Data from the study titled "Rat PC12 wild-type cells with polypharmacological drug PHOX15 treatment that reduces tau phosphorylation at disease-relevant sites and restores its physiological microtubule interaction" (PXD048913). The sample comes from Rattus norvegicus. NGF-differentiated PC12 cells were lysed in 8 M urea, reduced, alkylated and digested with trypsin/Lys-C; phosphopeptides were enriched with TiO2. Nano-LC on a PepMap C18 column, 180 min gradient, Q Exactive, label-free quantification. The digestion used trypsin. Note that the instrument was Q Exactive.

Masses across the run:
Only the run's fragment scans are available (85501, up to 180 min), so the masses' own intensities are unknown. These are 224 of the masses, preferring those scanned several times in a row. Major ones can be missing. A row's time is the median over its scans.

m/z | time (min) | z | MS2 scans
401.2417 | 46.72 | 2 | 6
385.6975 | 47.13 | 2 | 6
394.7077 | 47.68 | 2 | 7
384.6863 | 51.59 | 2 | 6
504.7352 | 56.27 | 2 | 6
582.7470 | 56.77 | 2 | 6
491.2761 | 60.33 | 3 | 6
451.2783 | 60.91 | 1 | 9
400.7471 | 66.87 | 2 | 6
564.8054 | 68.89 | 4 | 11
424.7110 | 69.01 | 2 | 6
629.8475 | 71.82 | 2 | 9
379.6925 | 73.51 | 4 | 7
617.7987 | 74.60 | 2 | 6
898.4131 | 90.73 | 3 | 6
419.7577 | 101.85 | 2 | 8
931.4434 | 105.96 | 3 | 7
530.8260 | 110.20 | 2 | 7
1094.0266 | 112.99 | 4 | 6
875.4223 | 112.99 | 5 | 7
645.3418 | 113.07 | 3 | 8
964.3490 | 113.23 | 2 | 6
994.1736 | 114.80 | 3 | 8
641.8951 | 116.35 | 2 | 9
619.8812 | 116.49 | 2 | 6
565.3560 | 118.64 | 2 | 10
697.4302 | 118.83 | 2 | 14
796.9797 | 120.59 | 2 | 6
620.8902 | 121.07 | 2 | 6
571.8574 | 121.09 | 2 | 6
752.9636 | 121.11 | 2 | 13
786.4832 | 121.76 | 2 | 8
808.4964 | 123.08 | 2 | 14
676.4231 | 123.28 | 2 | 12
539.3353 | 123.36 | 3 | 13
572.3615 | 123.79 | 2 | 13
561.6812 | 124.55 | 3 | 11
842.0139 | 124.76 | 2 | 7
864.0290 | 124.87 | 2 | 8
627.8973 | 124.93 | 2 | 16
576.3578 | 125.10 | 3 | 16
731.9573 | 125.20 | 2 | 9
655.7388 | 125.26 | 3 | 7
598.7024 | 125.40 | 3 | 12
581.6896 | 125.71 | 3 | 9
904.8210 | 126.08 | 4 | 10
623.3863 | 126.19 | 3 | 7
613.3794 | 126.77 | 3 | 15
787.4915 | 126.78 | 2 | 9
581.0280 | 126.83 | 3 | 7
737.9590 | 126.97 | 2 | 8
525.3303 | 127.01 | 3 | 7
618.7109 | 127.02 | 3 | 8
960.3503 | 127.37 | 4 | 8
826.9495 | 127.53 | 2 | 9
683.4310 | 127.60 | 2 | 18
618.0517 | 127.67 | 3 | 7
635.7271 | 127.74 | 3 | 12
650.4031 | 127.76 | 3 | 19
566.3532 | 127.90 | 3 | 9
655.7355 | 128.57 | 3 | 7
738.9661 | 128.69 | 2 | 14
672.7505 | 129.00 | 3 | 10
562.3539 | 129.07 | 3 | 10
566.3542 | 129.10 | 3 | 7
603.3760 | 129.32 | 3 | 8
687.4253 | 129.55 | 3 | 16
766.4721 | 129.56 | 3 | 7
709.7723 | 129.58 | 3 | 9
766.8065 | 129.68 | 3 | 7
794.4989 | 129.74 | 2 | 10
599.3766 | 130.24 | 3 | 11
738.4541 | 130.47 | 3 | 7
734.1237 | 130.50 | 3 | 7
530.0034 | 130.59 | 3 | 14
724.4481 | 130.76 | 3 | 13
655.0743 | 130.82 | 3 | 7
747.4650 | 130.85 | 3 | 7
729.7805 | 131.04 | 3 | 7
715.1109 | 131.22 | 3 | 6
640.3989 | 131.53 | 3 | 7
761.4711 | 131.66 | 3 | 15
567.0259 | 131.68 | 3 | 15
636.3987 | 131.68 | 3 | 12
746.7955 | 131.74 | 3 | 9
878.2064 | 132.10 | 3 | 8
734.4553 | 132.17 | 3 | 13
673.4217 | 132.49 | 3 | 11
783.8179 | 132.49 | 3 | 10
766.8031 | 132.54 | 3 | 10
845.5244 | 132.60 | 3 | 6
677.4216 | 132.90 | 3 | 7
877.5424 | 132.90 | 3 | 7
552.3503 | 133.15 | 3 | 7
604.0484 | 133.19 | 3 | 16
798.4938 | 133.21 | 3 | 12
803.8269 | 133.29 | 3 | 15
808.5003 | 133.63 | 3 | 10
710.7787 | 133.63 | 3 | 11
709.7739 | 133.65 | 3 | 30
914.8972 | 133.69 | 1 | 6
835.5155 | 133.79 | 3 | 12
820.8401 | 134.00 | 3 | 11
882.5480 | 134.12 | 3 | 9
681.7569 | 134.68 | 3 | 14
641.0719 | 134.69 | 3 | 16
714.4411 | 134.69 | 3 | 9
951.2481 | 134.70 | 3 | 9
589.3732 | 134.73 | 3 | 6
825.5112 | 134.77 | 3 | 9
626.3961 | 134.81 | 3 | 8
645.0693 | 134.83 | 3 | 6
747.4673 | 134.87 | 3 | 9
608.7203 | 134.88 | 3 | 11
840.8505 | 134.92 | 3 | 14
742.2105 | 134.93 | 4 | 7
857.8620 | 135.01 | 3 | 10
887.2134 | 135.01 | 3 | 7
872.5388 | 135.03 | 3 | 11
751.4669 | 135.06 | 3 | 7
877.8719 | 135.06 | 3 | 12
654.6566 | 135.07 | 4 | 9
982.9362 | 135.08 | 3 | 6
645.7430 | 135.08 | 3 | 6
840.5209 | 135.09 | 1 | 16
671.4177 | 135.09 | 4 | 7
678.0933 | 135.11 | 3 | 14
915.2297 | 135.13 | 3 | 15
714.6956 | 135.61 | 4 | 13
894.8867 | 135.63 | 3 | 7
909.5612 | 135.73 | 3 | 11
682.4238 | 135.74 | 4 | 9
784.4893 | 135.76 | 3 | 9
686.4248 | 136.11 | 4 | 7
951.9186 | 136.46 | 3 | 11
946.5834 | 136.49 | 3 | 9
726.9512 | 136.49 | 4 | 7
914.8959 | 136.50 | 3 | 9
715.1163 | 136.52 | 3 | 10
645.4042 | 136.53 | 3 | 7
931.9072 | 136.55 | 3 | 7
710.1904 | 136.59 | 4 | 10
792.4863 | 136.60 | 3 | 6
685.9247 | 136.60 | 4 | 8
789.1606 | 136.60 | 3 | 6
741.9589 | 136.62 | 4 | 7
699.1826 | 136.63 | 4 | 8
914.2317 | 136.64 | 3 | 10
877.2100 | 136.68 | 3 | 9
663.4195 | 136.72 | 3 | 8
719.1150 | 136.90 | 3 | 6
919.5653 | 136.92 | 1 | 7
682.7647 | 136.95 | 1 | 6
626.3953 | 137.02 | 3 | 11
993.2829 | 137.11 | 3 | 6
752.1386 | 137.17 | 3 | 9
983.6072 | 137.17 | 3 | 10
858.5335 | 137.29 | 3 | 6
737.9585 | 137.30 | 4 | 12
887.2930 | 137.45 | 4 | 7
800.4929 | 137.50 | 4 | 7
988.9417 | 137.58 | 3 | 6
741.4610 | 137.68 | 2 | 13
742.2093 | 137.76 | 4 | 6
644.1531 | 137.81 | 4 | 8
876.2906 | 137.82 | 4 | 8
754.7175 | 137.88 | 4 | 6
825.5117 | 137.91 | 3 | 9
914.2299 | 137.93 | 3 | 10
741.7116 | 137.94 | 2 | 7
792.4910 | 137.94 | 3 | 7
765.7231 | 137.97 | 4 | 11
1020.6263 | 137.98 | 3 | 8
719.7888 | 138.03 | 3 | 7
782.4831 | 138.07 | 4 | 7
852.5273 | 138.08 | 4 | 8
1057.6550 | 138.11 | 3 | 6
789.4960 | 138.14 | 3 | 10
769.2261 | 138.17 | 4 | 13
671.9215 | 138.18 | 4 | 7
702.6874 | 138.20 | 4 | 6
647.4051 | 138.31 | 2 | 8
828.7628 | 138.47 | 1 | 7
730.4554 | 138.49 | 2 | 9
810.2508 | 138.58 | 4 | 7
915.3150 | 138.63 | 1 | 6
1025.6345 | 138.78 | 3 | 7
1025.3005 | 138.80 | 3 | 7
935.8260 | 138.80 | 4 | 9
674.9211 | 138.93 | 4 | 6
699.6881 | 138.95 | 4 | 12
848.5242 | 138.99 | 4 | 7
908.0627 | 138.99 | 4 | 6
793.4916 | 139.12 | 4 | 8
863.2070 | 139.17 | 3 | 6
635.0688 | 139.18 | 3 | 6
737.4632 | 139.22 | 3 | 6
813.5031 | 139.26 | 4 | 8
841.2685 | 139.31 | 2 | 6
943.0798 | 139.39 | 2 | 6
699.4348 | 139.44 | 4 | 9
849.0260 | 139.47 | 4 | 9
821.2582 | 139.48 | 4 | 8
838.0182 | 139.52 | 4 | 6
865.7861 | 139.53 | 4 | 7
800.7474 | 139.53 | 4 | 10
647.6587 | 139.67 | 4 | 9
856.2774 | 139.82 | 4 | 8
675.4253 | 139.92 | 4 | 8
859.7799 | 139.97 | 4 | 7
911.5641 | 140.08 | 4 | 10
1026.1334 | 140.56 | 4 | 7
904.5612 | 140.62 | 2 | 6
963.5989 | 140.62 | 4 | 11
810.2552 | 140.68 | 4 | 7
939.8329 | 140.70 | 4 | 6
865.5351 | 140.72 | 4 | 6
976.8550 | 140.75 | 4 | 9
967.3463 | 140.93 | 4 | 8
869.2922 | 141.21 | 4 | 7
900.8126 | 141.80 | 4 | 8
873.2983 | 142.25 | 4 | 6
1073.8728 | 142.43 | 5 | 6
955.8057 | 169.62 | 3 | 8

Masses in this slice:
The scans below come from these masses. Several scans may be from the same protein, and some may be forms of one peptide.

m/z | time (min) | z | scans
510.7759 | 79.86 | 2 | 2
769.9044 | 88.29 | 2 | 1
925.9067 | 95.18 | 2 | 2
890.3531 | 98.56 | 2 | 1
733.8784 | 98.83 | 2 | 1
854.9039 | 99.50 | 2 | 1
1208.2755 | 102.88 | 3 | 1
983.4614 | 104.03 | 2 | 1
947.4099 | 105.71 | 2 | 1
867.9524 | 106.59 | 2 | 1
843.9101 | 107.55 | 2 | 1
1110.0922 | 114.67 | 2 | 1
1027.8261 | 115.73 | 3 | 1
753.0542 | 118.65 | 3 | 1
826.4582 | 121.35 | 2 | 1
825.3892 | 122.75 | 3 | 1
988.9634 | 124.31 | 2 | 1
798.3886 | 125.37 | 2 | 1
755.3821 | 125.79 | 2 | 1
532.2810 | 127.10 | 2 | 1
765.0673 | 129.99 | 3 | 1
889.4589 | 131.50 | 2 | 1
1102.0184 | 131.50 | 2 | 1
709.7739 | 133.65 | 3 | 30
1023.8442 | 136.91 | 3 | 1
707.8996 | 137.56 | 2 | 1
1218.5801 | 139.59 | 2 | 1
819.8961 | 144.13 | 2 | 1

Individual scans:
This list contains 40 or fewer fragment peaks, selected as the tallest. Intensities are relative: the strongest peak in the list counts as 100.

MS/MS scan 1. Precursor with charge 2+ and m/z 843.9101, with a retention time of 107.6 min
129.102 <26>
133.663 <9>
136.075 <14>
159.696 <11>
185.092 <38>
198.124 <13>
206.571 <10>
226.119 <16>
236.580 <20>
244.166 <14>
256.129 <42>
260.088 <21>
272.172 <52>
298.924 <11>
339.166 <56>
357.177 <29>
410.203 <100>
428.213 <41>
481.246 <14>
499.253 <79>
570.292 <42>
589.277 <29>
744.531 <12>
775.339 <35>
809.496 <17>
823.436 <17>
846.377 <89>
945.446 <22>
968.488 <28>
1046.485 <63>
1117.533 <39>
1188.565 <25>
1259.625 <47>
ID: [Acetyl]-AAATAAAATVAGEGMEPR [99%]
Protein: Chloride channel protein 2 (Clcn2, P35525)
Fragment assignments:
mz,ion
185.092,b2+
256.129,b3+
272.172,y2+
339.166,b4-H2O+
357.177,b4+
410.203,b5-H2O+
428.213,b5+
481.246,b6-H2O+
499.253,b6+
570.292,b7+
589.277,y5+
775.339,y7+
823.436,b10-H2O+
846.377,y8+
945.446,y9+
1046.485,y10+
1117.533,y11+
1188.565,y12+

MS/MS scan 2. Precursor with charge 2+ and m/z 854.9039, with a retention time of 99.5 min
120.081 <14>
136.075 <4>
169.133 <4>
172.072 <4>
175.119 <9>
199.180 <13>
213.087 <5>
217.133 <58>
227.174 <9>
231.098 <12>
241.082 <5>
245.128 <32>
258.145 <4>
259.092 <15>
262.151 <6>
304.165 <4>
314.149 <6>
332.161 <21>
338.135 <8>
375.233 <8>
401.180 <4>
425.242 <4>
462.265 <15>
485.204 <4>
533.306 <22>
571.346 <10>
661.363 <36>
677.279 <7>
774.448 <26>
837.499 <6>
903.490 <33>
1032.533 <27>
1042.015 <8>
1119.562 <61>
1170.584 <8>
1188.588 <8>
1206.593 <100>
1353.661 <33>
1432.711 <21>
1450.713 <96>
ID: EEPFSSEEIQASLSR [99%]
Protein: DNA replication licensing factor MCM3 (Mcm3, D3ZFP4)
Fragment assignments:
mz,ion
120.081,imm F
175.119,y1+
231.098,a2+
241.082,b2-H2O+
245.128,y2-NH3+
259.092,b2+
262.151,y2+
314.149,int(PFS-H2O)
332.161,int(PFS)
338.135,b3-H2O+
375.233,y3+
462.265,y4+
485.204,b4-H2O+
533.306,y5+
661.363,y6+
677.279,b6+
774.448,y7+
903.490,y8+
1032.533,y9+
1119.562,y10+
1188.588,y11-H2O+
1206.593,y11+
1353.661,y12+
1432.711,y13-H2O+
1450.713,y13+

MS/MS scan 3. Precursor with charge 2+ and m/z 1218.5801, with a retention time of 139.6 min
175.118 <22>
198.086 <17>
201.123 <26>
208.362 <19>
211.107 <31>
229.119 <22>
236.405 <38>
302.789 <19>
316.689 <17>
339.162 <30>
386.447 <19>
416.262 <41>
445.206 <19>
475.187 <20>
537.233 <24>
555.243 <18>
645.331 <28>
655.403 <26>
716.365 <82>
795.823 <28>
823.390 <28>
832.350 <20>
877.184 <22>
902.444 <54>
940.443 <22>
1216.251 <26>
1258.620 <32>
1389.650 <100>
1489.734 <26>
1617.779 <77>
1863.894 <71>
ID: EVQSEFVEVMNEIWANDQIR [99%]
Protein: Trifunctional enzyme subunit alpha, mitochondrial (Hadha, Q64428)
Fragment assignments:
mz,ion
175.118,y1+
201.123,a2+
211.107,b2-H2O+
229.119,b2+
339.162,b3-H2O+
416.262,y3+
555.243,b5-H2O+
645.331,y5+
716.365,y6+
902.444,y7+
1258.620,y10+
1389.650,y11+
1617.779,y13+
1863.894,y15+

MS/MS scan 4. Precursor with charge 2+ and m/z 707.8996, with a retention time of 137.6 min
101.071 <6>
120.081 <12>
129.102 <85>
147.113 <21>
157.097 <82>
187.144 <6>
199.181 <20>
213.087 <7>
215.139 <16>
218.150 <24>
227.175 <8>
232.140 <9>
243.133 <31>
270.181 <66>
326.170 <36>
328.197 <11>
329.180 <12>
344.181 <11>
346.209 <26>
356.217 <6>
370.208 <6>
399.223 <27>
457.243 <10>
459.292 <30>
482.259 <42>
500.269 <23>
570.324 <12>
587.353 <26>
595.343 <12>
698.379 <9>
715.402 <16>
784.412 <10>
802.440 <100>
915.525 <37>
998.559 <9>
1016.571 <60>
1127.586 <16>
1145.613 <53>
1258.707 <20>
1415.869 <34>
ID: [Carbamyl]-IIETLSQQLQAK [90%]
Protein: Prefoldin subunit 2 (Pfdn2, B0BN18)
Fragment assignments:
mz,ion
101.071,imm Q
129.102,a1+
147.113,y1+
157.097,b1+
187.144,int(TL-CO)
215.139,int(TL)
218.150,y2+
243.133,int(IE)
270.181,b2+
326.170,int(IET-H2O)
328.197,y3-H2O+
329.180,y3-NH3+
344.181,int(IET)
346.209,y3+
370.208,int(QQL)
399.223,b3+
457.243,int(LSQQ)
459.292,y4+
482.259,b4-H2O+
500.269,b4+
570.324,y5-NH3+
587.353,y5+
595.343,b5-H2O+
698.379,y6-NH3+
715.402,y6+
802.440,y7+
915.525,y8+
998.559,y9-H2O+
1016.571,y9+
1145.613,y10+
1258.707,y11+

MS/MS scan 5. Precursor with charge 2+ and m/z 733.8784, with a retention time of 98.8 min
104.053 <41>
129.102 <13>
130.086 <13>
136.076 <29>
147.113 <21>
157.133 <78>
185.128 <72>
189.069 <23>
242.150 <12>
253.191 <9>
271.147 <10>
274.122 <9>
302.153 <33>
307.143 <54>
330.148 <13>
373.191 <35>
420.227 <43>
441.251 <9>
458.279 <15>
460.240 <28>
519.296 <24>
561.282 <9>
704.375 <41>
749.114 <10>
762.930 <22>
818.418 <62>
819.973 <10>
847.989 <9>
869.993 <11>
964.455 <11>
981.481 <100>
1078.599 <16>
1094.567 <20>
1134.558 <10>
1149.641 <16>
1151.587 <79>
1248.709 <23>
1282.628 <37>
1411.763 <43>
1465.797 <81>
ID: ALMGLYNGQVLC[Carbamidomethyl]K [99%]
Protein: Trifunctional enzyme subunit alpha, mitochondrial (Hadha, Q64428)
Fragment assignments:
mz,ion
104.053,imm M
129.102,y1-H2O+
130.086,y1-NH3+
136.076,imm Y
147.113,y1+
157.133,a2+
185.128,b2+
189.069,int(MG)
274.122,int(LC[Carbamidomethyl])
302.153,int(LMG)
307.143,y2+
373.191,b4+
420.227,y3+
519.296,y4+
704.375,y6+
818.418,y7+
964.455,y8-NH3+
981.481,y8+
1094.567,y9+
1134.558,y10-NH3+
1151.587,y10+
1282.628,y11+
Looks chimeric with: RREPLPSLEAVYLITPSEK, 3+, precursor 733.41. Ions: y4+ 460.240, b9+ 1078.599, b10+ 1149.641, b11+ 1248.709, b12+ 1411.763

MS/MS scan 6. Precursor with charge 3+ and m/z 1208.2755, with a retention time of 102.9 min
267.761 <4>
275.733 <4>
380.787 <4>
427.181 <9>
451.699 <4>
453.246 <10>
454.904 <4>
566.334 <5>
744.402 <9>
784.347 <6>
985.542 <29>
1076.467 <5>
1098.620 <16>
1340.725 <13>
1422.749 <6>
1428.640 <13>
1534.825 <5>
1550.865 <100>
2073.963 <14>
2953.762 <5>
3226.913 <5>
ID: EVESVTPEHC[Carbamidomethyl]IFASNTSALPINQIAAVSQRPEK [60%]
Protein: Trifunctional enzyme subunit alpha, mitochondrial (Hadha, Q64428), if the peptide is right
Fragment assignments:
mz,ion
427.181,b4-H2O+
453.246,int(PINQ)
744.402,y6+
784.347,int(PEHC[Carbamidomethyl]IF)
985.542,y9+
1098.620,y10+
1340.725,y12+
1428.640,b12+
1550.865,y14+

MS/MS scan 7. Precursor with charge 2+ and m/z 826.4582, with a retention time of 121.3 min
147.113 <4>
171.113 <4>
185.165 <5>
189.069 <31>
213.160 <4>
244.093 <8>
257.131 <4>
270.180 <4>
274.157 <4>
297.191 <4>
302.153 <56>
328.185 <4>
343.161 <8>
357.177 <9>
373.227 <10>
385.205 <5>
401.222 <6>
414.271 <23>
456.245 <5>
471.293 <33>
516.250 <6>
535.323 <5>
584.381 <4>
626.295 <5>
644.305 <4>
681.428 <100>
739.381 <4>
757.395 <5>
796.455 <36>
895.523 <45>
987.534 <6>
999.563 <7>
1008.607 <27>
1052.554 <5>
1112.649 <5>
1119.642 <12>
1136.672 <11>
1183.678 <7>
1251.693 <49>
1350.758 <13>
ID: MGLVDQLVDPLGPGIK [99%]
Protein: Trifunctional enzyme subunit alpha, mitochondrial (Hadha, Q64428)
Fragment assignments:
mz,ion
147.113,y1+
171.113,int(GL)
185.165,int(LV-CO)
189.069,b2+
213.160,int(LV)
244.093,int(DQ)
270.180,int(GLV)
274.157,a3+
302.153,b3+
328.185,int(LVD)
343.161,int(VDQ)
357.177,int(DQL)
373.227,a4+
385.205,int(GLVD)
401.222,b4+
414.271,y4+
456.245,int(LVDQ)
471.293,y5+
516.250,b5+
535.323,int(PLGPGI)
584.381,y6+
626.295,b6-H2O+
644.305,b6+
681.428,y7+
739.381,b7-H2O+
757.395,b7+
796.455,y8+
895.523,y9+
1008.607,y10+
1119.642,y11-NH3+
1136.672,y11+
1251.693,y12+
1350.758,y13+

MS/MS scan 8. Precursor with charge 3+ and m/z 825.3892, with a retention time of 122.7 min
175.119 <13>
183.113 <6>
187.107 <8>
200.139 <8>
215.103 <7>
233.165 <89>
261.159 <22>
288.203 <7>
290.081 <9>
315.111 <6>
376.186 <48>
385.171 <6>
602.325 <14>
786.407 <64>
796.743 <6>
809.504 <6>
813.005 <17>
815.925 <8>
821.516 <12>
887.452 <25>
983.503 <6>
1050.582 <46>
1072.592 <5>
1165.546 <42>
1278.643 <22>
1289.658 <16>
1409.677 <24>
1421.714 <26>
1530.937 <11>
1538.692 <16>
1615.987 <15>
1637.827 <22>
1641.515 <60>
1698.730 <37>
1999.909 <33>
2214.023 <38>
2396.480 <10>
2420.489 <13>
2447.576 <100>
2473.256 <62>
ID: FIDVSTLC[Carbamidomethyl]EMLDYTPSPSKDR [99%]
Protein: Mannose-6-phosphate isomerase (Mpi, Q68FX1)
Fragment assignments:
mz,ion
175.119,y1+
187.107,int(VS)
215.103,int(DV)
233.165,a2+
261.159,b2+
290.081,int(C[Carbamidomethyl]E)
376.186,b3+
602.325,y5+
786.407,y7+
887.452,y8+
1165.546,y10+
1278.643,y11+
1409.677,y12+
1538.692,y13+
1698.730,y14+
1999.909,y17+
2214.023,y19+

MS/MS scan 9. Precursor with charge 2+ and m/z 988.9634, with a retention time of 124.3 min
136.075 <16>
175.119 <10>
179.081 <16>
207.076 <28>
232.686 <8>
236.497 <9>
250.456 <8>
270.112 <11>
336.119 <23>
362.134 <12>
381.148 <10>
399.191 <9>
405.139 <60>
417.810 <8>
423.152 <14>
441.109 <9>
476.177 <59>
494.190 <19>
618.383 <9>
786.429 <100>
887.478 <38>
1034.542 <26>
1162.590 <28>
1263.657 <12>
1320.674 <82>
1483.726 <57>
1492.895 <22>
ID: [Carbamyl]-YESAYGTQFTPC[Carbamidomethyl]QLLR [90%]
Protein: Trifunctional enzyme subunit alpha, mitochondrial (Hadha, Q64428)
Fragment assignments:
mz,ion
136.075,imm Y
175.119,y1+
179.081,a1+
207.076,b1+
336.119,b2+
405.139,b3-H2O+
423.152,b3+
476.177,b4-H2O+
494.190,b4+
786.429,y6+
887.478,y7+
1034.542,y8+
1162.590,y9+
1263.657,y10+
1320.674,y11+
1483.726,y12+

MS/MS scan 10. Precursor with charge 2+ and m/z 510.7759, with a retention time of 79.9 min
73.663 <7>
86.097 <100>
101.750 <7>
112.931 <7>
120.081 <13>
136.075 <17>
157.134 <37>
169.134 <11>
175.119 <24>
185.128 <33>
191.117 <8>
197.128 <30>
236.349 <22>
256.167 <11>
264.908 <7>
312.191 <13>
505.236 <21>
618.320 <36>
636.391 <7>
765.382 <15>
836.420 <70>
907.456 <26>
ID: IAAFLQSDR [99%]
Protein: Glutathione S-transferase Mu 5 (Gstm5, Q9Z1B2)
Fragment assignments:
mz,ion
86.097,imm L/I
120.081,imm F
157.134,a2+
175.119,y1+
185.128,b2+
256.167,b3+
505.236,y4+
618.320,y5+
765.382,y6+
836.420,y7+
907.456,y8+

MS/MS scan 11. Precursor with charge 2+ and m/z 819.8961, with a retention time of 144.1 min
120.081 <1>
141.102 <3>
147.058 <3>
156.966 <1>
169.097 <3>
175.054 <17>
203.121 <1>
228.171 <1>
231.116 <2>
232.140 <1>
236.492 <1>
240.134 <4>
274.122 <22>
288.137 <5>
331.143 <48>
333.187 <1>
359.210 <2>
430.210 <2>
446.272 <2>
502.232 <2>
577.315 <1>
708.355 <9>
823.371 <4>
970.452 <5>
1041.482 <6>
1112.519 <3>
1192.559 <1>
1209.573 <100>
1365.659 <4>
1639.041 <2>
ID: [Carbamyl]-MVGVPAAFDMMLTGR [90%]
Protein: Trifunctional enzyme subunit alpha, mitochondrial (Hadha, Q64428)
Fragment assignments:
mz,ion
120.081,imm F
141.102,int(PA-CO)
147.058,a1+
169.097,int(PA)
175.054,b1+
232.140,y2+
240.134,int(PAA)
274.122,b2+
331.143,b3+
333.187,y3+
430.210,b4+
446.272,y4+
502.232,int(PAAFD)
577.315,y5+
708.355,y6+
823.371,y7+
970.452,y8+
1041.482,y9+
1112.519,y10+
1192.559,y11-NH3+
1209.573,y11+
1365.659,y13+

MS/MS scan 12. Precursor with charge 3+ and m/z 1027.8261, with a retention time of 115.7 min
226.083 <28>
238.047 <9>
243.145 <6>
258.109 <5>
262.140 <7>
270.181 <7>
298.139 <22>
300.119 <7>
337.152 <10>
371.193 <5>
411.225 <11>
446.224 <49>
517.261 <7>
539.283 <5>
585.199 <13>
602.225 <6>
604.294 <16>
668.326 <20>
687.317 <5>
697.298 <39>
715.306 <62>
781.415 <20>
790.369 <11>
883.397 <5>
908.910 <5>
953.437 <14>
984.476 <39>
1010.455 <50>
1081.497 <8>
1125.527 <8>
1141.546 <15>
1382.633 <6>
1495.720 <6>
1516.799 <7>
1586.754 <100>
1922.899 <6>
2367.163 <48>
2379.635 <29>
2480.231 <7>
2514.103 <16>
ID: C[Pyro-carbamidomethyl]SENKLPAELQELPGLTHQYWSAPSDK [70%]
Protein: DNA repair nuclease/redox regulator APEX1 (Apex1, P43138), if the peptide is right
Fragment assignments:
mz,ion
243.145,int(NK)
258.109,int(QE)
262.140,y2+
298.139,int(PAE)
300.119,int(PSD)
371.193,int(ELQ)
411.225,int(LPAE)
446.224,y4+
517.261,y5+
539.283,int(PAELQ)
585.199,b5-NH3+
602.225,b5+
604.294,y6+
668.326,int(PAELQE)
687.317,a6+
697.298,b6-H2O+
715.306,b6+
790.369,y7+
883.397,b8+
953.437,y8+
1081.497,y9+
1125.527,b10+
1382.633,b12+
1495.720,b13+
1586.754,y14+
2367.163,y21+
2480.231,y22+

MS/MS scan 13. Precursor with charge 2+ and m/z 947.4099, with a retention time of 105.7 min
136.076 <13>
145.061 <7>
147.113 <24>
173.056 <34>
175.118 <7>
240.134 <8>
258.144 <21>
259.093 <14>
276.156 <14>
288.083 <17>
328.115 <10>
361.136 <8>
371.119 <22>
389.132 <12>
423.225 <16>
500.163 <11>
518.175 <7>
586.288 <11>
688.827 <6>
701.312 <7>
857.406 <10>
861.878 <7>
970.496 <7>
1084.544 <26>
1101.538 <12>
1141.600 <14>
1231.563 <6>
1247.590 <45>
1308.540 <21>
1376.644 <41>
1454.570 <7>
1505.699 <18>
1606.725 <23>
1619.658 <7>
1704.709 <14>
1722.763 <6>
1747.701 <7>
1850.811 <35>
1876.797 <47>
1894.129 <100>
ID: [Carbamyl]-EDTEEYNLRDYFEK [90%]
Protein: Heterogeneous nuclear ribonucleoprotein A3 (Hnrnpa3, Q6URK4)
Fragment assignments:
mz,ion
136.076,imm Y
145.061,a1+
147.113,y1+
173.056,b1+
258.144,y2-H2O+
259.093,int(EE)
276.156,y2+
288.083,b2+
361.136,a3+
371.119,b3-H2O+
389.132,b3+
423.225,y3+
500.163,b4-H2O+
518.175,b4+
586.288,y4+
688.827,y10++
701.312,y5+
857.406,y6+
970.496,y7+
1084.544,y8+
1247.590,y9+
1308.540,b10+
1376.644,y10+
1454.570,b11-NH3+
1505.699,y11+
1606.725,y12+
1747.701,b13+

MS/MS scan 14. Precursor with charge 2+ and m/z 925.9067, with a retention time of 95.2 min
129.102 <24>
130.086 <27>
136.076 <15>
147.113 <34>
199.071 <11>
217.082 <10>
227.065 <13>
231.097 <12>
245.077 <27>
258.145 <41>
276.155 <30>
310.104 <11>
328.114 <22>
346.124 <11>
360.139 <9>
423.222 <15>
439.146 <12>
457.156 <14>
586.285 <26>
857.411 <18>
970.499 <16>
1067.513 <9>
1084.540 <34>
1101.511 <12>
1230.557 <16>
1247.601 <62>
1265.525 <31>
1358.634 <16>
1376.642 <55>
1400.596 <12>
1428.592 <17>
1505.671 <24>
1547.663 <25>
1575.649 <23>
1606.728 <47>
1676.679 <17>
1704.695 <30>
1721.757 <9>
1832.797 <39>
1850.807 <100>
Relative to scan 13, this peptide measures about 43.01 Da lighter. Shared peaks include that scan's y4+, y6+, y7+, y8+, y9+, y10+, y11+ and y12+. Shifted by that mass: that scan's b2+ to 245.077, b3+ to 346.124, b10+ to 1265.525, b13+ to 1704.695.
ID: EDTEEYNLRDYFEK [99%]
Protein: Heterogeneous nuclear ribonucleoprotein A3 (Hnrnpa3, Q6URK4)
Fragment assignments:
mz,ion
129.102,y1-H2O+
130.086,y1-NH3+
136.076,imm Y
147.113,y1+
217.082,a2+
227.065,b2-H2O+
231.097,int(TE)
245.077,b2+
258.145,y2-H2O+
276.155,y2+
328.114,b3-H2O+
346.124,b3+
360.139,int(TEE)
423.222,y3+
457.156,b4-H2O+
586.285,y4+
857.411,y6+
970.499,y7+
1067.513,y8-NH3+
1084.540,y8+
1247.601,y9+
1265.525,b10+
1358.634,y10-H2O+
1376.642,y10+
1400.596,a11+
1428.592,b11+
1505.671,y11+
1547.663,a12+
1575.649,b12+
1606.728,y12+
1704.695,b13+
1721.757,y13+
1850.807,precursor+

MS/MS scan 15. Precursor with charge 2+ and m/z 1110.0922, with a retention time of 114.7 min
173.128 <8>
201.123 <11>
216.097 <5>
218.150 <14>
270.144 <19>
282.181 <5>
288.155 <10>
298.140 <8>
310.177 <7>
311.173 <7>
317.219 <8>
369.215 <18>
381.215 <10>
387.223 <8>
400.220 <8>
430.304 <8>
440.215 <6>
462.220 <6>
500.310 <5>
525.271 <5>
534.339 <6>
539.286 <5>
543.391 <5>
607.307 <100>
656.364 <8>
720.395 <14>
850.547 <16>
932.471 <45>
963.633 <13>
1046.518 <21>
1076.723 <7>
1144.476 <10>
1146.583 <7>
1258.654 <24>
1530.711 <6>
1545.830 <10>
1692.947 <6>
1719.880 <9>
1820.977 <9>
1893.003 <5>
ID: SLSVLSSSTVLVNPDIPEAYK [99%]
Protein: Replication protein A subunit (Rpa1, Q7TP21)
Fragment assignments:
mz,ion
173.128,a2+
201.123,b2+
270.144,b3-H2O+
288.155,b3+
298.140,int(PEA)
310.177,y2+
311.173,int(VNP)
369.215,b4-H2O+
381.215,y3+
387.223,b4+
440.215,int(NPDI)
500.310,b5+
607.307,y5+
656.364,b7-H2O+
720.395,y6+
932.471,y8+
1046.518,y9+
1258.654,y11+
1545.830,y14+
1719.880,y16+
1820.977,b18-H2O+
1893.003,b19-NH3+

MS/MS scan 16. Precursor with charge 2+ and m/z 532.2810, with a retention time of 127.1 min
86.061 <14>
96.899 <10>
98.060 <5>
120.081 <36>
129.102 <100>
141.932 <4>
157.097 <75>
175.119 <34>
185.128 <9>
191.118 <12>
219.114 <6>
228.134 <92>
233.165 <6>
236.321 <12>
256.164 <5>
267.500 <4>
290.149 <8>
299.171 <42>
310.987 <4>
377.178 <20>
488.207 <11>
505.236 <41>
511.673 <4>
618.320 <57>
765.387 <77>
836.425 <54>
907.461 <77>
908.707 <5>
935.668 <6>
Relative to scan 10, the neutral mass is about 43.01 Da heavier. Shared peaks include that scan's y1+, y4+, y5+, y6+, y7+ and y8+. Moved by the same mass: that scan's b2+ to 228.134, b3+ to 299.171.
ID: [Carbamyl]-IAAFLQSDR [90%]
Protein: Glutathione S-transferase Mu 5 (Gstm5, Q9Z1B2)
Fragment assignments:
mz,ion
120.081,imm F
129.102,a1+
157.097,b1+
175.119,y1+
191.118,int(AF-CO)
219.114,int(AF)
228.134,b2+
290.149,y2+
299.171,b3+
377.178,y3+
488.207,y4-NH3+
505.236,y4+
618.320,y5+
765.387,y6+
836.425,y7+
907.461,y8+

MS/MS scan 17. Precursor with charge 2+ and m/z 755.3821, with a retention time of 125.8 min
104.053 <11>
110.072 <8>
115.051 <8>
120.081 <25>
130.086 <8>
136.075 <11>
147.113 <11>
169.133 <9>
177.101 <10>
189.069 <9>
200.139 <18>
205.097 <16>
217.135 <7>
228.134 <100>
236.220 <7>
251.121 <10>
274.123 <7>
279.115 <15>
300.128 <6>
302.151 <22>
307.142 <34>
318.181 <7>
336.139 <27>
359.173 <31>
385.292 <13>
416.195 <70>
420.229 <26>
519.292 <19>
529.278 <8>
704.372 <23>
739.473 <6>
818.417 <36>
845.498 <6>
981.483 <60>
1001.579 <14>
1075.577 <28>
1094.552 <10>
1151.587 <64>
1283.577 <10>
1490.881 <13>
Compared with scan 5, the neutral mass is about 43.01 Da heavier. Recurring here: that scan's y2+, y3+, y4+, y6+, y7+, y8+, y9+ and y10+. Moved by the same mass: scan 5's b2+ to 228.134, b4+ to 416.195.
ID: [Carbamyl]-ALMGLYNGQVLC[Carbamidomethyl]K [90%]
Protein: Trifunctional enzyme subunit alpha, mitochondrial (Hadha, Q64428)
Fragment assignments:
mz,ion
104.053,imm M
115.051,b1+
130.086,y1-NH3+
136.075,imm Y
147.113,y1+
189.069,int(MG)
200.139,a2+
228.134,b2+
274.123,int(LC[Carbamidomethyl])
300.128,int(NGQ)
302.151,int(LMG)
307.142,y2+
359.173,b3+
416.195,b4+
420.229,y3+
519.292,y4+
529.278,b5+
704.372,y6+
818.417,y7+
981.483,y8+
1094.552,y9+
1151.587,y10+

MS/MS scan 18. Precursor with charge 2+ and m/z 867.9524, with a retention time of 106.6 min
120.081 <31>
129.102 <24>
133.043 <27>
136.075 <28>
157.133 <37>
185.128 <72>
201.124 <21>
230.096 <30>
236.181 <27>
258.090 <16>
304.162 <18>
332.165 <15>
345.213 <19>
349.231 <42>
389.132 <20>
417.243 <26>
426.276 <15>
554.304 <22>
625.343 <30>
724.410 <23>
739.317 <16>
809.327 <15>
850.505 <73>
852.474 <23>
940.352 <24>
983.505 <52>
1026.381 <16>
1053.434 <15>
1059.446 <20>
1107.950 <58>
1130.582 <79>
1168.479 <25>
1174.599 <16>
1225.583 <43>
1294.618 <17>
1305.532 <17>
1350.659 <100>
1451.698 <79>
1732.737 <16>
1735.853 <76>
ID: ALVTGYFMQVAHLER [99%]
Protein: RNA helicase (Dhx15, D3ZD97)
Fragment assignments:
mz,ion
120.081,imm F
136.075,imm Y
157.133,a2+
185.128,b2+
201.124,int(VT)
304.162,y2+
417.243,y3+
554.304,y4+
625.343,y5+
724.410,y6+
852.474,y7+
983.505,y8+
1130.582,y9+
1350.659,y11+
1451.698,y12+

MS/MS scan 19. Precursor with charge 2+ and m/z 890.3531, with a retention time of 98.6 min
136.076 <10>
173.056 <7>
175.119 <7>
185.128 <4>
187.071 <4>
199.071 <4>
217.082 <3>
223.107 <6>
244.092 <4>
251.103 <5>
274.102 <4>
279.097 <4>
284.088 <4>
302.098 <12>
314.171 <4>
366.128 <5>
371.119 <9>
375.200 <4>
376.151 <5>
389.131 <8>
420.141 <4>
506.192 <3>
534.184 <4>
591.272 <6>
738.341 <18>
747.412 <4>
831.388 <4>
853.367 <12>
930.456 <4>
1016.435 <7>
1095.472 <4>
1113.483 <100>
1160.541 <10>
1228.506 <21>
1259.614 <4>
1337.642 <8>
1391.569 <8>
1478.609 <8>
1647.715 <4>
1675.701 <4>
ID: DGESYDPYDFSEAER [99%]
Protein: DNA replication licensing factor MCM3 (Mcm3, D3ZFP4)
Fragment assignments:
mz,ion
136.076,imm Y
173.056,b2+
175.119,y1+
187.071,int(GE)
199.071,int(ES-H2O)
217.082,int(ES)
223.107,int(SY-CO)
251.103,int(SY)
274.102,a3+
279.097,int(YD)
284.088,b3-H2O+
302.098,b3+
366.128,int(SYD)
371.119,b4-H2O+
375.200,y3+
376.151,int(YDP)
389.131,b4+
534.184,b5-H2O+
591.272,y5+
738.341,y6+
853.367,y7+
1016.435,y8+
1095.472,y9-H2O+
1113.483,y9+
1228.506,y10+
1391.569,y11+
1478.609,y12+

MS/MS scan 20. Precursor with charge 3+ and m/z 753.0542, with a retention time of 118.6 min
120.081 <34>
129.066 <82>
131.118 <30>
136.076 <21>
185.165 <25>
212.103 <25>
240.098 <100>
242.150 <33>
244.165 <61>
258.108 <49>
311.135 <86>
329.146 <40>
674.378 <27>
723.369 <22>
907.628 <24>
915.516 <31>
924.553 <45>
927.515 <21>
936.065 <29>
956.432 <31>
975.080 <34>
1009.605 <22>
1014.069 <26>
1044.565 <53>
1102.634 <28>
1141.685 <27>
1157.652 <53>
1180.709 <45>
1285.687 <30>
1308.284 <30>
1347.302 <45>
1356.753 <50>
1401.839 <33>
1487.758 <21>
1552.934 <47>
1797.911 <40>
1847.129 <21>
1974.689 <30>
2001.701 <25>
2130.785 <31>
ID: EQALQEAMAQLEQLELERK [90%]
Protein: Switching B-cell complex subunit SWAP70 (Swap70, D3ZRE7)
Fragment assignments:
mz,ion
240.098,b2-H2O+
258.108,b2+
311.135,b3-H2O+
329.146,b3+
674.378,y5+
915.516,y7+
1044.565,y8+
1157.652,y9+
1285.687,y10+
1356.753,y11+
1797.911,y15-H2O+

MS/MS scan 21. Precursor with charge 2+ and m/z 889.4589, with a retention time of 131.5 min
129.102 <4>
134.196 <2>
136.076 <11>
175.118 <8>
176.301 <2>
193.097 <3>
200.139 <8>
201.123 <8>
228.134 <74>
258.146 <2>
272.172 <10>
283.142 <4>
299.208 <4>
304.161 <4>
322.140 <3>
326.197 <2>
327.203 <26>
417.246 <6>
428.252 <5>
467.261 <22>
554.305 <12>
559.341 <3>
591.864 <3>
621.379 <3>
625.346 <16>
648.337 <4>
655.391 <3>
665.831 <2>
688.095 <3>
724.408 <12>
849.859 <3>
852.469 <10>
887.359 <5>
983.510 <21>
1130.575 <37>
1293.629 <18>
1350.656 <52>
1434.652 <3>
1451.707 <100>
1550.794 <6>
Against scan 18, this peptide measures about 43.01 Da heavier. The peaks in common include scan 18's y4+, y5+, y6+, y7+, y8+, y9+, y11+ and y12+. Shifted by that mass: that scan's b2+ to 228.134.
ID: [Carbamyl]-ALVTGYFMQVAHLER [85%]
Protein: RNA helicase (Dhx15, D3ZD97)
Fragment assignments:
mz,ion
136.076,imm Y
175.118,y1+
200.139,a2+
201.123,int(VT)
228.134,b2+
258.146,int(VTG)
299.208,a3+
304.161,y2+
322.140,int(TGY)
327.203,b3+
417.246,y3+
428.252,b4+
467.261,b5-H2O+
554.305,y4+
625.346,y5+
648.337,b6+
724.408,y6+
852.469,y7+
983.510,y8+
1130.575,y9+
1293.629,y10+
1350.656,y11+
1451.707,y12+
1550.794,y13+

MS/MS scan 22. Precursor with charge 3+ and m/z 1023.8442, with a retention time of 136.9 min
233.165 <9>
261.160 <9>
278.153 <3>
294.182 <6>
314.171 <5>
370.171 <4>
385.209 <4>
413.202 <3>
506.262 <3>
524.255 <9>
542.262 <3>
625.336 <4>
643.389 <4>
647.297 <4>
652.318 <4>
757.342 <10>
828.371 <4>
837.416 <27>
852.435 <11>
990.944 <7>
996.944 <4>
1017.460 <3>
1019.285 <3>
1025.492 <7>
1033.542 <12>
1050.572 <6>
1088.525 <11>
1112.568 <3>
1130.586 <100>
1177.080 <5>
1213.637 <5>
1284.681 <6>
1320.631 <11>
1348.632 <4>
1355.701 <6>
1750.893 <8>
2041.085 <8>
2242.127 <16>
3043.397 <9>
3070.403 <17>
ID: LFAPTLSQDDPYLSIYDPPVPDFTVMK [90%]
Protein: Mannose-6-phosphate isomerase (Mpi, Q68FX1)
Fragment assignments:
mz,ion
233.165,a2+
261.160,b2+
278.153,y2+
294.182,int(PPV)
506.262,int(PPVPD)
625.336,y5+
643.389,b6+
837.416,y7+
852.435,y15-H2O++
1033.542,y9+
1088.525,b10+
1112.568,y10-H2O+
1130.586,y10+
1348.632,b12+

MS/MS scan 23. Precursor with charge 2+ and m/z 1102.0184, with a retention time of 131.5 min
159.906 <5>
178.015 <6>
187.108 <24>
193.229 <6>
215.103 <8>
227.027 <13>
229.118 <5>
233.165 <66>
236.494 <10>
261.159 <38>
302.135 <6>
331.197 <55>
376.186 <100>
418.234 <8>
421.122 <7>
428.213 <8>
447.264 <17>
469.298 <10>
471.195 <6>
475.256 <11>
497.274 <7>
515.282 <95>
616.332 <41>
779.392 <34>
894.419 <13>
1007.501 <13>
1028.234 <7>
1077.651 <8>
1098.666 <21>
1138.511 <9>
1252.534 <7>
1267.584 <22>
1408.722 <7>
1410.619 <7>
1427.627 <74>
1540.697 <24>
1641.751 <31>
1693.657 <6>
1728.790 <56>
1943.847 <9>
Compared with scan 8, the neutral mass is about 271.12 Da lighter. Shared peaks include that scan's b2+ and b3+. Shifted by that mass: scan 8's y5+ to 331.197 (y3+ here), y7+ to 515.282 (y5+ here), y8+ to 616.332 (y6+ here), y10+ to 894.419 (y8+ here), y11+ to 1007.501 (y9+ here).
ID: FIDVSTLC[Carbamidomethyl]EMLDYTPSPSK [99%]
Protein: Mannose-6-phosphate isomerase (Mpi, Q68FX1)
Fragment assignments:
mz,ion
187.108,int(VS)
215.103,int(DV)
229.118,int(ID)
233.165,a2+
261.159,b2+
302.135,int(DVS)
331.197,y3+
376.186,b3+
418.234,y4+
421.122,int(C[Carbamidomethyl]EM)
475.256,b4+
497.274,y5-H2O+
515.282,y5+
616.332,y6+
779.392,y7+
894.419,y8+
1007.501,y9+
1267.584,y11+
1427.627,y12+
1540.697,y13+
1641.751,y14+
1728.790,y15+

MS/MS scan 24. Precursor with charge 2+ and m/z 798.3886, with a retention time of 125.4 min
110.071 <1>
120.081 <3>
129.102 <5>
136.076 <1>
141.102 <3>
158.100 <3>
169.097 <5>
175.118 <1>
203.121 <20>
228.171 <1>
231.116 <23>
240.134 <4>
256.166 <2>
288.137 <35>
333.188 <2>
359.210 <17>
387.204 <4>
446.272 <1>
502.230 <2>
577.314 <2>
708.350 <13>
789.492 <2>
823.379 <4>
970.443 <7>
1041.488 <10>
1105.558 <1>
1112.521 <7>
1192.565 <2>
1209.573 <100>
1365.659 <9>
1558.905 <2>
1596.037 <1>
Relative to scan 11, this peptide measures about 43.02 Da lighter. Shared peaks include scan 11's y5+, y6+, y7+, y8+, y9+, y10+, y11+ and y13+. Moved by the same mass: that scan's b4+ to 387.204.
ID: MVGVPAAFDMMLTGR [99%]
Protein: Trifunctional enzyme subunit alpha, mitochondrial (Hadha, Q64428)
Fragment assignments:
mz,ion
120.081,imm F
141.102,int(PA-CO)
169.097,int(PA)
175.118,y1+
203.121,a2+
231.116,b2+
240.134,int(PAA)
256.166,int(VGV)
288.137,b3+
333.188,y3+
359.210,a4+
387.204,b4+
446.272,y4+
502.230,int(PAAFD)
577.314,y5+
708.350,y6+
823.379,y7+
970.443,y8+
1041.488,y9+
1112.521,y10+
1209.573,y11+
1365.659,y13+

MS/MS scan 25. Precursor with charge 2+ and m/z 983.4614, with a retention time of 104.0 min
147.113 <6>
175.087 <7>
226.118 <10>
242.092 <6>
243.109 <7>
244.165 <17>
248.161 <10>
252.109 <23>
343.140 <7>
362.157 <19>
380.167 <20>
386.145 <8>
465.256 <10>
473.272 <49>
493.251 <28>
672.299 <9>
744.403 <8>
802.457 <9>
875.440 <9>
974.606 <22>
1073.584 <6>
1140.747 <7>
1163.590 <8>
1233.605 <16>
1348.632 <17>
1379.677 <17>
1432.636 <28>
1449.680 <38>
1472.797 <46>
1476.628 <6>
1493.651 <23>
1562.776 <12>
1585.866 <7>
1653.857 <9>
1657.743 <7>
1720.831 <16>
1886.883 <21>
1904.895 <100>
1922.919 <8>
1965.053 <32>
ID: [Carbamyl]-W[Oxidation]GTLTDC[Carbamidomethyl]VVMRDPQTK [40%]
Protein: Heterogeneous nuclear ribonucleoprotein A3 (Hnrnpa3, Q6URK4), if the peptide is right
Fragment assignments:
mz,ion
147.113,y1+
248.161,y2+
386.145,b3-H2O+
473.272,y4+
744.403,y6+
875.440,y7+
1073.584,y9+
1233.605,y10+
1348.632,y11+
1449.680,y12+
1476.628,b12-NH3+
1493.651,b12+
1562.776,y13+
1720.831,y15+

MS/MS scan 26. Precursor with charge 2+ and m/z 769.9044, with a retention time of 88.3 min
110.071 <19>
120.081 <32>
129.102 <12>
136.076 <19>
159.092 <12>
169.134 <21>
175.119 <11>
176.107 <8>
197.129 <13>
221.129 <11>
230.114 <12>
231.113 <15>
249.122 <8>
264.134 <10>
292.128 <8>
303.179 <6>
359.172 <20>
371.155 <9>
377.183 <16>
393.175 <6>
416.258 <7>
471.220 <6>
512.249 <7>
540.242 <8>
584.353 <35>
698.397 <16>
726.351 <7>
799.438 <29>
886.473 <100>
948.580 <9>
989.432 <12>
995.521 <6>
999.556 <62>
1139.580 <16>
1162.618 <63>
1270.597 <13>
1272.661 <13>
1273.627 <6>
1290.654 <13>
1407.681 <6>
ID: FTQYLSTNPALQR [99%]
Protein: LINE-1 retrotransposable element ORF1 protein (Q6TXE2)
Fragment assignments:
mz,ion
120.081,imm F
136.076,imm Y
175.119,y1+
221.129,a2+
230.114,int(TQ)
231.113,b2-H2O+
249.122,b2+
264.134,int(QY-CO)
292.128,int(QY)
303.179,y2+
359.172,b3-H2O+
377.183,b3+
393.175,int(TQY)
416.258,y3+
512.249,a4+
540.242,b4+
584.353,y5+
698.397,y6+
799.438,y7+
886.473,y8+
999.556,y9+
1162.618,y10+
1272.661,y11-H2O+

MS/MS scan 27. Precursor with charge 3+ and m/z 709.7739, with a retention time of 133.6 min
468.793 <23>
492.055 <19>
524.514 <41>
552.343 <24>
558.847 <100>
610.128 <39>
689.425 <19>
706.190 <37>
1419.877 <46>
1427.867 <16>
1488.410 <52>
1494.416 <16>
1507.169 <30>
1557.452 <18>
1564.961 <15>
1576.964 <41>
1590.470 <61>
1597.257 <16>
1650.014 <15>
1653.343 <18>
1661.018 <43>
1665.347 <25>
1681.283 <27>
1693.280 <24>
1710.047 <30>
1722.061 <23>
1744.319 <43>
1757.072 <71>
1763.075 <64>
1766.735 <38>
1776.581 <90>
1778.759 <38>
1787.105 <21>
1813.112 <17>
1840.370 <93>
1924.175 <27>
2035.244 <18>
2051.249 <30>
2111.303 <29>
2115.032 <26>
ID: no confident match

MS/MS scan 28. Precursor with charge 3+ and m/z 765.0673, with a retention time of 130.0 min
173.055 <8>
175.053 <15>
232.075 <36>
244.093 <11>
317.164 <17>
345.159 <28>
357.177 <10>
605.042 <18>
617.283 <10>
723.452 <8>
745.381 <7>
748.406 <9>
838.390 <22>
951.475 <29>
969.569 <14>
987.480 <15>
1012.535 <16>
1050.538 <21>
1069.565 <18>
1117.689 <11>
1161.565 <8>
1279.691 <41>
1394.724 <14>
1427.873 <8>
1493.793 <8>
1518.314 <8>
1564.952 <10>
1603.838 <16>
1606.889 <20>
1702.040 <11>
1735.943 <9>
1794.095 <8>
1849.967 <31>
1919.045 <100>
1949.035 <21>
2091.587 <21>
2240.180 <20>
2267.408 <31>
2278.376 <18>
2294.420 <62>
ID: [Carbamyl]-MGLVDQLVDPLGPGIKSPEER [90%]
Protein: Trifunctional enzyme subunit alpha, mitochondrial (Hadha, Q64428)
Fragment assignments:
mz,ion
175.053,b1+
232.075,b2+
317.164,a3+
345.159,b3+
357.177,int(DQL)
617.283,y5+
745.381,y6+
1012.535,y9+
1069.565,y10+
1279.691,y12+
1394.724,y13+
1493.793,y14+
1606.889,y15+
1849.967,y17+
1949.035,y18+

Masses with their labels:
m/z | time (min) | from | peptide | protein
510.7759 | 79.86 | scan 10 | IAAFLQSDR | Gstm5
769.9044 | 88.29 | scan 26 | FTQYLSTNPALQR | LINE-1 retrotransposable element ORF1 protein (Q6TXE2)
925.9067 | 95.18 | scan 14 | EDTEEYNLRDYFEK | Hnrnpa3
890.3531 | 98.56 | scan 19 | DGESYDPYDFSEAER | Mcm3
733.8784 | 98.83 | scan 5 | ALMGLYNGQVLC[Carbamidomethyl]K | Hadha
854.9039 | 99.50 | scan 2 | EEPFSSEEIQASLSR | Mcm3
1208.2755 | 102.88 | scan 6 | EVESVTPEHC[Carbamidomethyl]IFASNTSALPINQIAAVSQRPEK (uncertain) | Hadha, if the peptide is right
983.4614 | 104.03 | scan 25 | [Carbamyl]-W[Oxidation]GTLTDC[Carbamidomethyl]VVMRDPQTK (only a guess) | Hnrnpa3, if the peptide is right
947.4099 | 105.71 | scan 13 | [Carbamyl]-EDTEEYNLRDYFEK | Hnrnpa3
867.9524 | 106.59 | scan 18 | ALVTGYFMQVAHLER | Dhx15
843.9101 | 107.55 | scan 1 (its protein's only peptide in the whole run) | [Acetyl]-AAATAAAATVAGEGMEPR | Clcn2 (rests on one peptide)
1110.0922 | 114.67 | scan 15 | SLSVLSSSTVLVNPDIPEAYK | Rpa1
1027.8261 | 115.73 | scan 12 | C[Pyro-carbamidomethyl]SENKLPAELQELPGLTHQYWSAPSDK (uncertain) | Apex1, if the peptide is right
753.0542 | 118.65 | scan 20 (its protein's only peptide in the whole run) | EQALQEAMAQLEQLELERK | Swap70 (rests on one peptide)
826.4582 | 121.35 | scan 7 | MGLVDQLVDPLGPGIK | Hadha
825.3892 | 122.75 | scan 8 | FIDVSTLC[Carbamidomethyl]EMLDYTPSPSKDR | Mpi
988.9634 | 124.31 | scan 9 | [Carbamyl]-YESAYGTQFTPC[Carbamidomethyl]QLLR | Hadha
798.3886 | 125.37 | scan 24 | MVGVPAAFDMMLTGR | Hadha
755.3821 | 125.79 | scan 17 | [Carbamyl]-ALMGLYNGQVLC[Carbamidomethyl]K | Hadha
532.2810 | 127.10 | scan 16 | [Carbamyl]-IAAFLQSDR | Gstm5
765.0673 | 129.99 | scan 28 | [Carbamyl]-MGLVDQLVDPLGPGIKSPEER | Hadha
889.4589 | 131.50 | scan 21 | [Carbamyl]-ALVTGYFMQVAHLER | Dhx15
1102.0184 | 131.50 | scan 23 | FIDVSTLC[Carbamidomethyl]EMLDYTPSPSK | Mpi
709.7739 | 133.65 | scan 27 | unlabelled | -
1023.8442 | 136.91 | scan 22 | LFAPTLSQDDPYLSIYDPPVPDFTVMK | Mpi
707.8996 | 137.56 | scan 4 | [Carbamyl]-IIETLSQQLQAK | Pfdn2
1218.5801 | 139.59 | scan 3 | EVQSEFVEVMNEIWANDQIR | Hadha
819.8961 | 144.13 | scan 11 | [Carbamyl]-MVGVPAAFDMMLTGR | Hadha

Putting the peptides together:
- Scans 2 and 19: 2 peptides of DNA replication licensing factor MCM3 (Mcm3, D3ZFP4). These scans cover residues 699-713 and 782-796 of its 813 residues.
- Scans 3, 5, 7, 9, 11, 17, 24 and 28: 6 peptides of Trifunctional enzyme subunit alpha, mitochondrial (Hadha, Q64428). These scans cover residues 67-86, 191-205, 215-235, 338-350 and 736-751 of its 763 residues. Scan 6 may belong here too.
- Scans 8, 22 and 23: 3 peptides of Mannose-6-phosphate isomerase (Mpi, Q68FX1). These scans cover residues 302-349 of its 423 residues.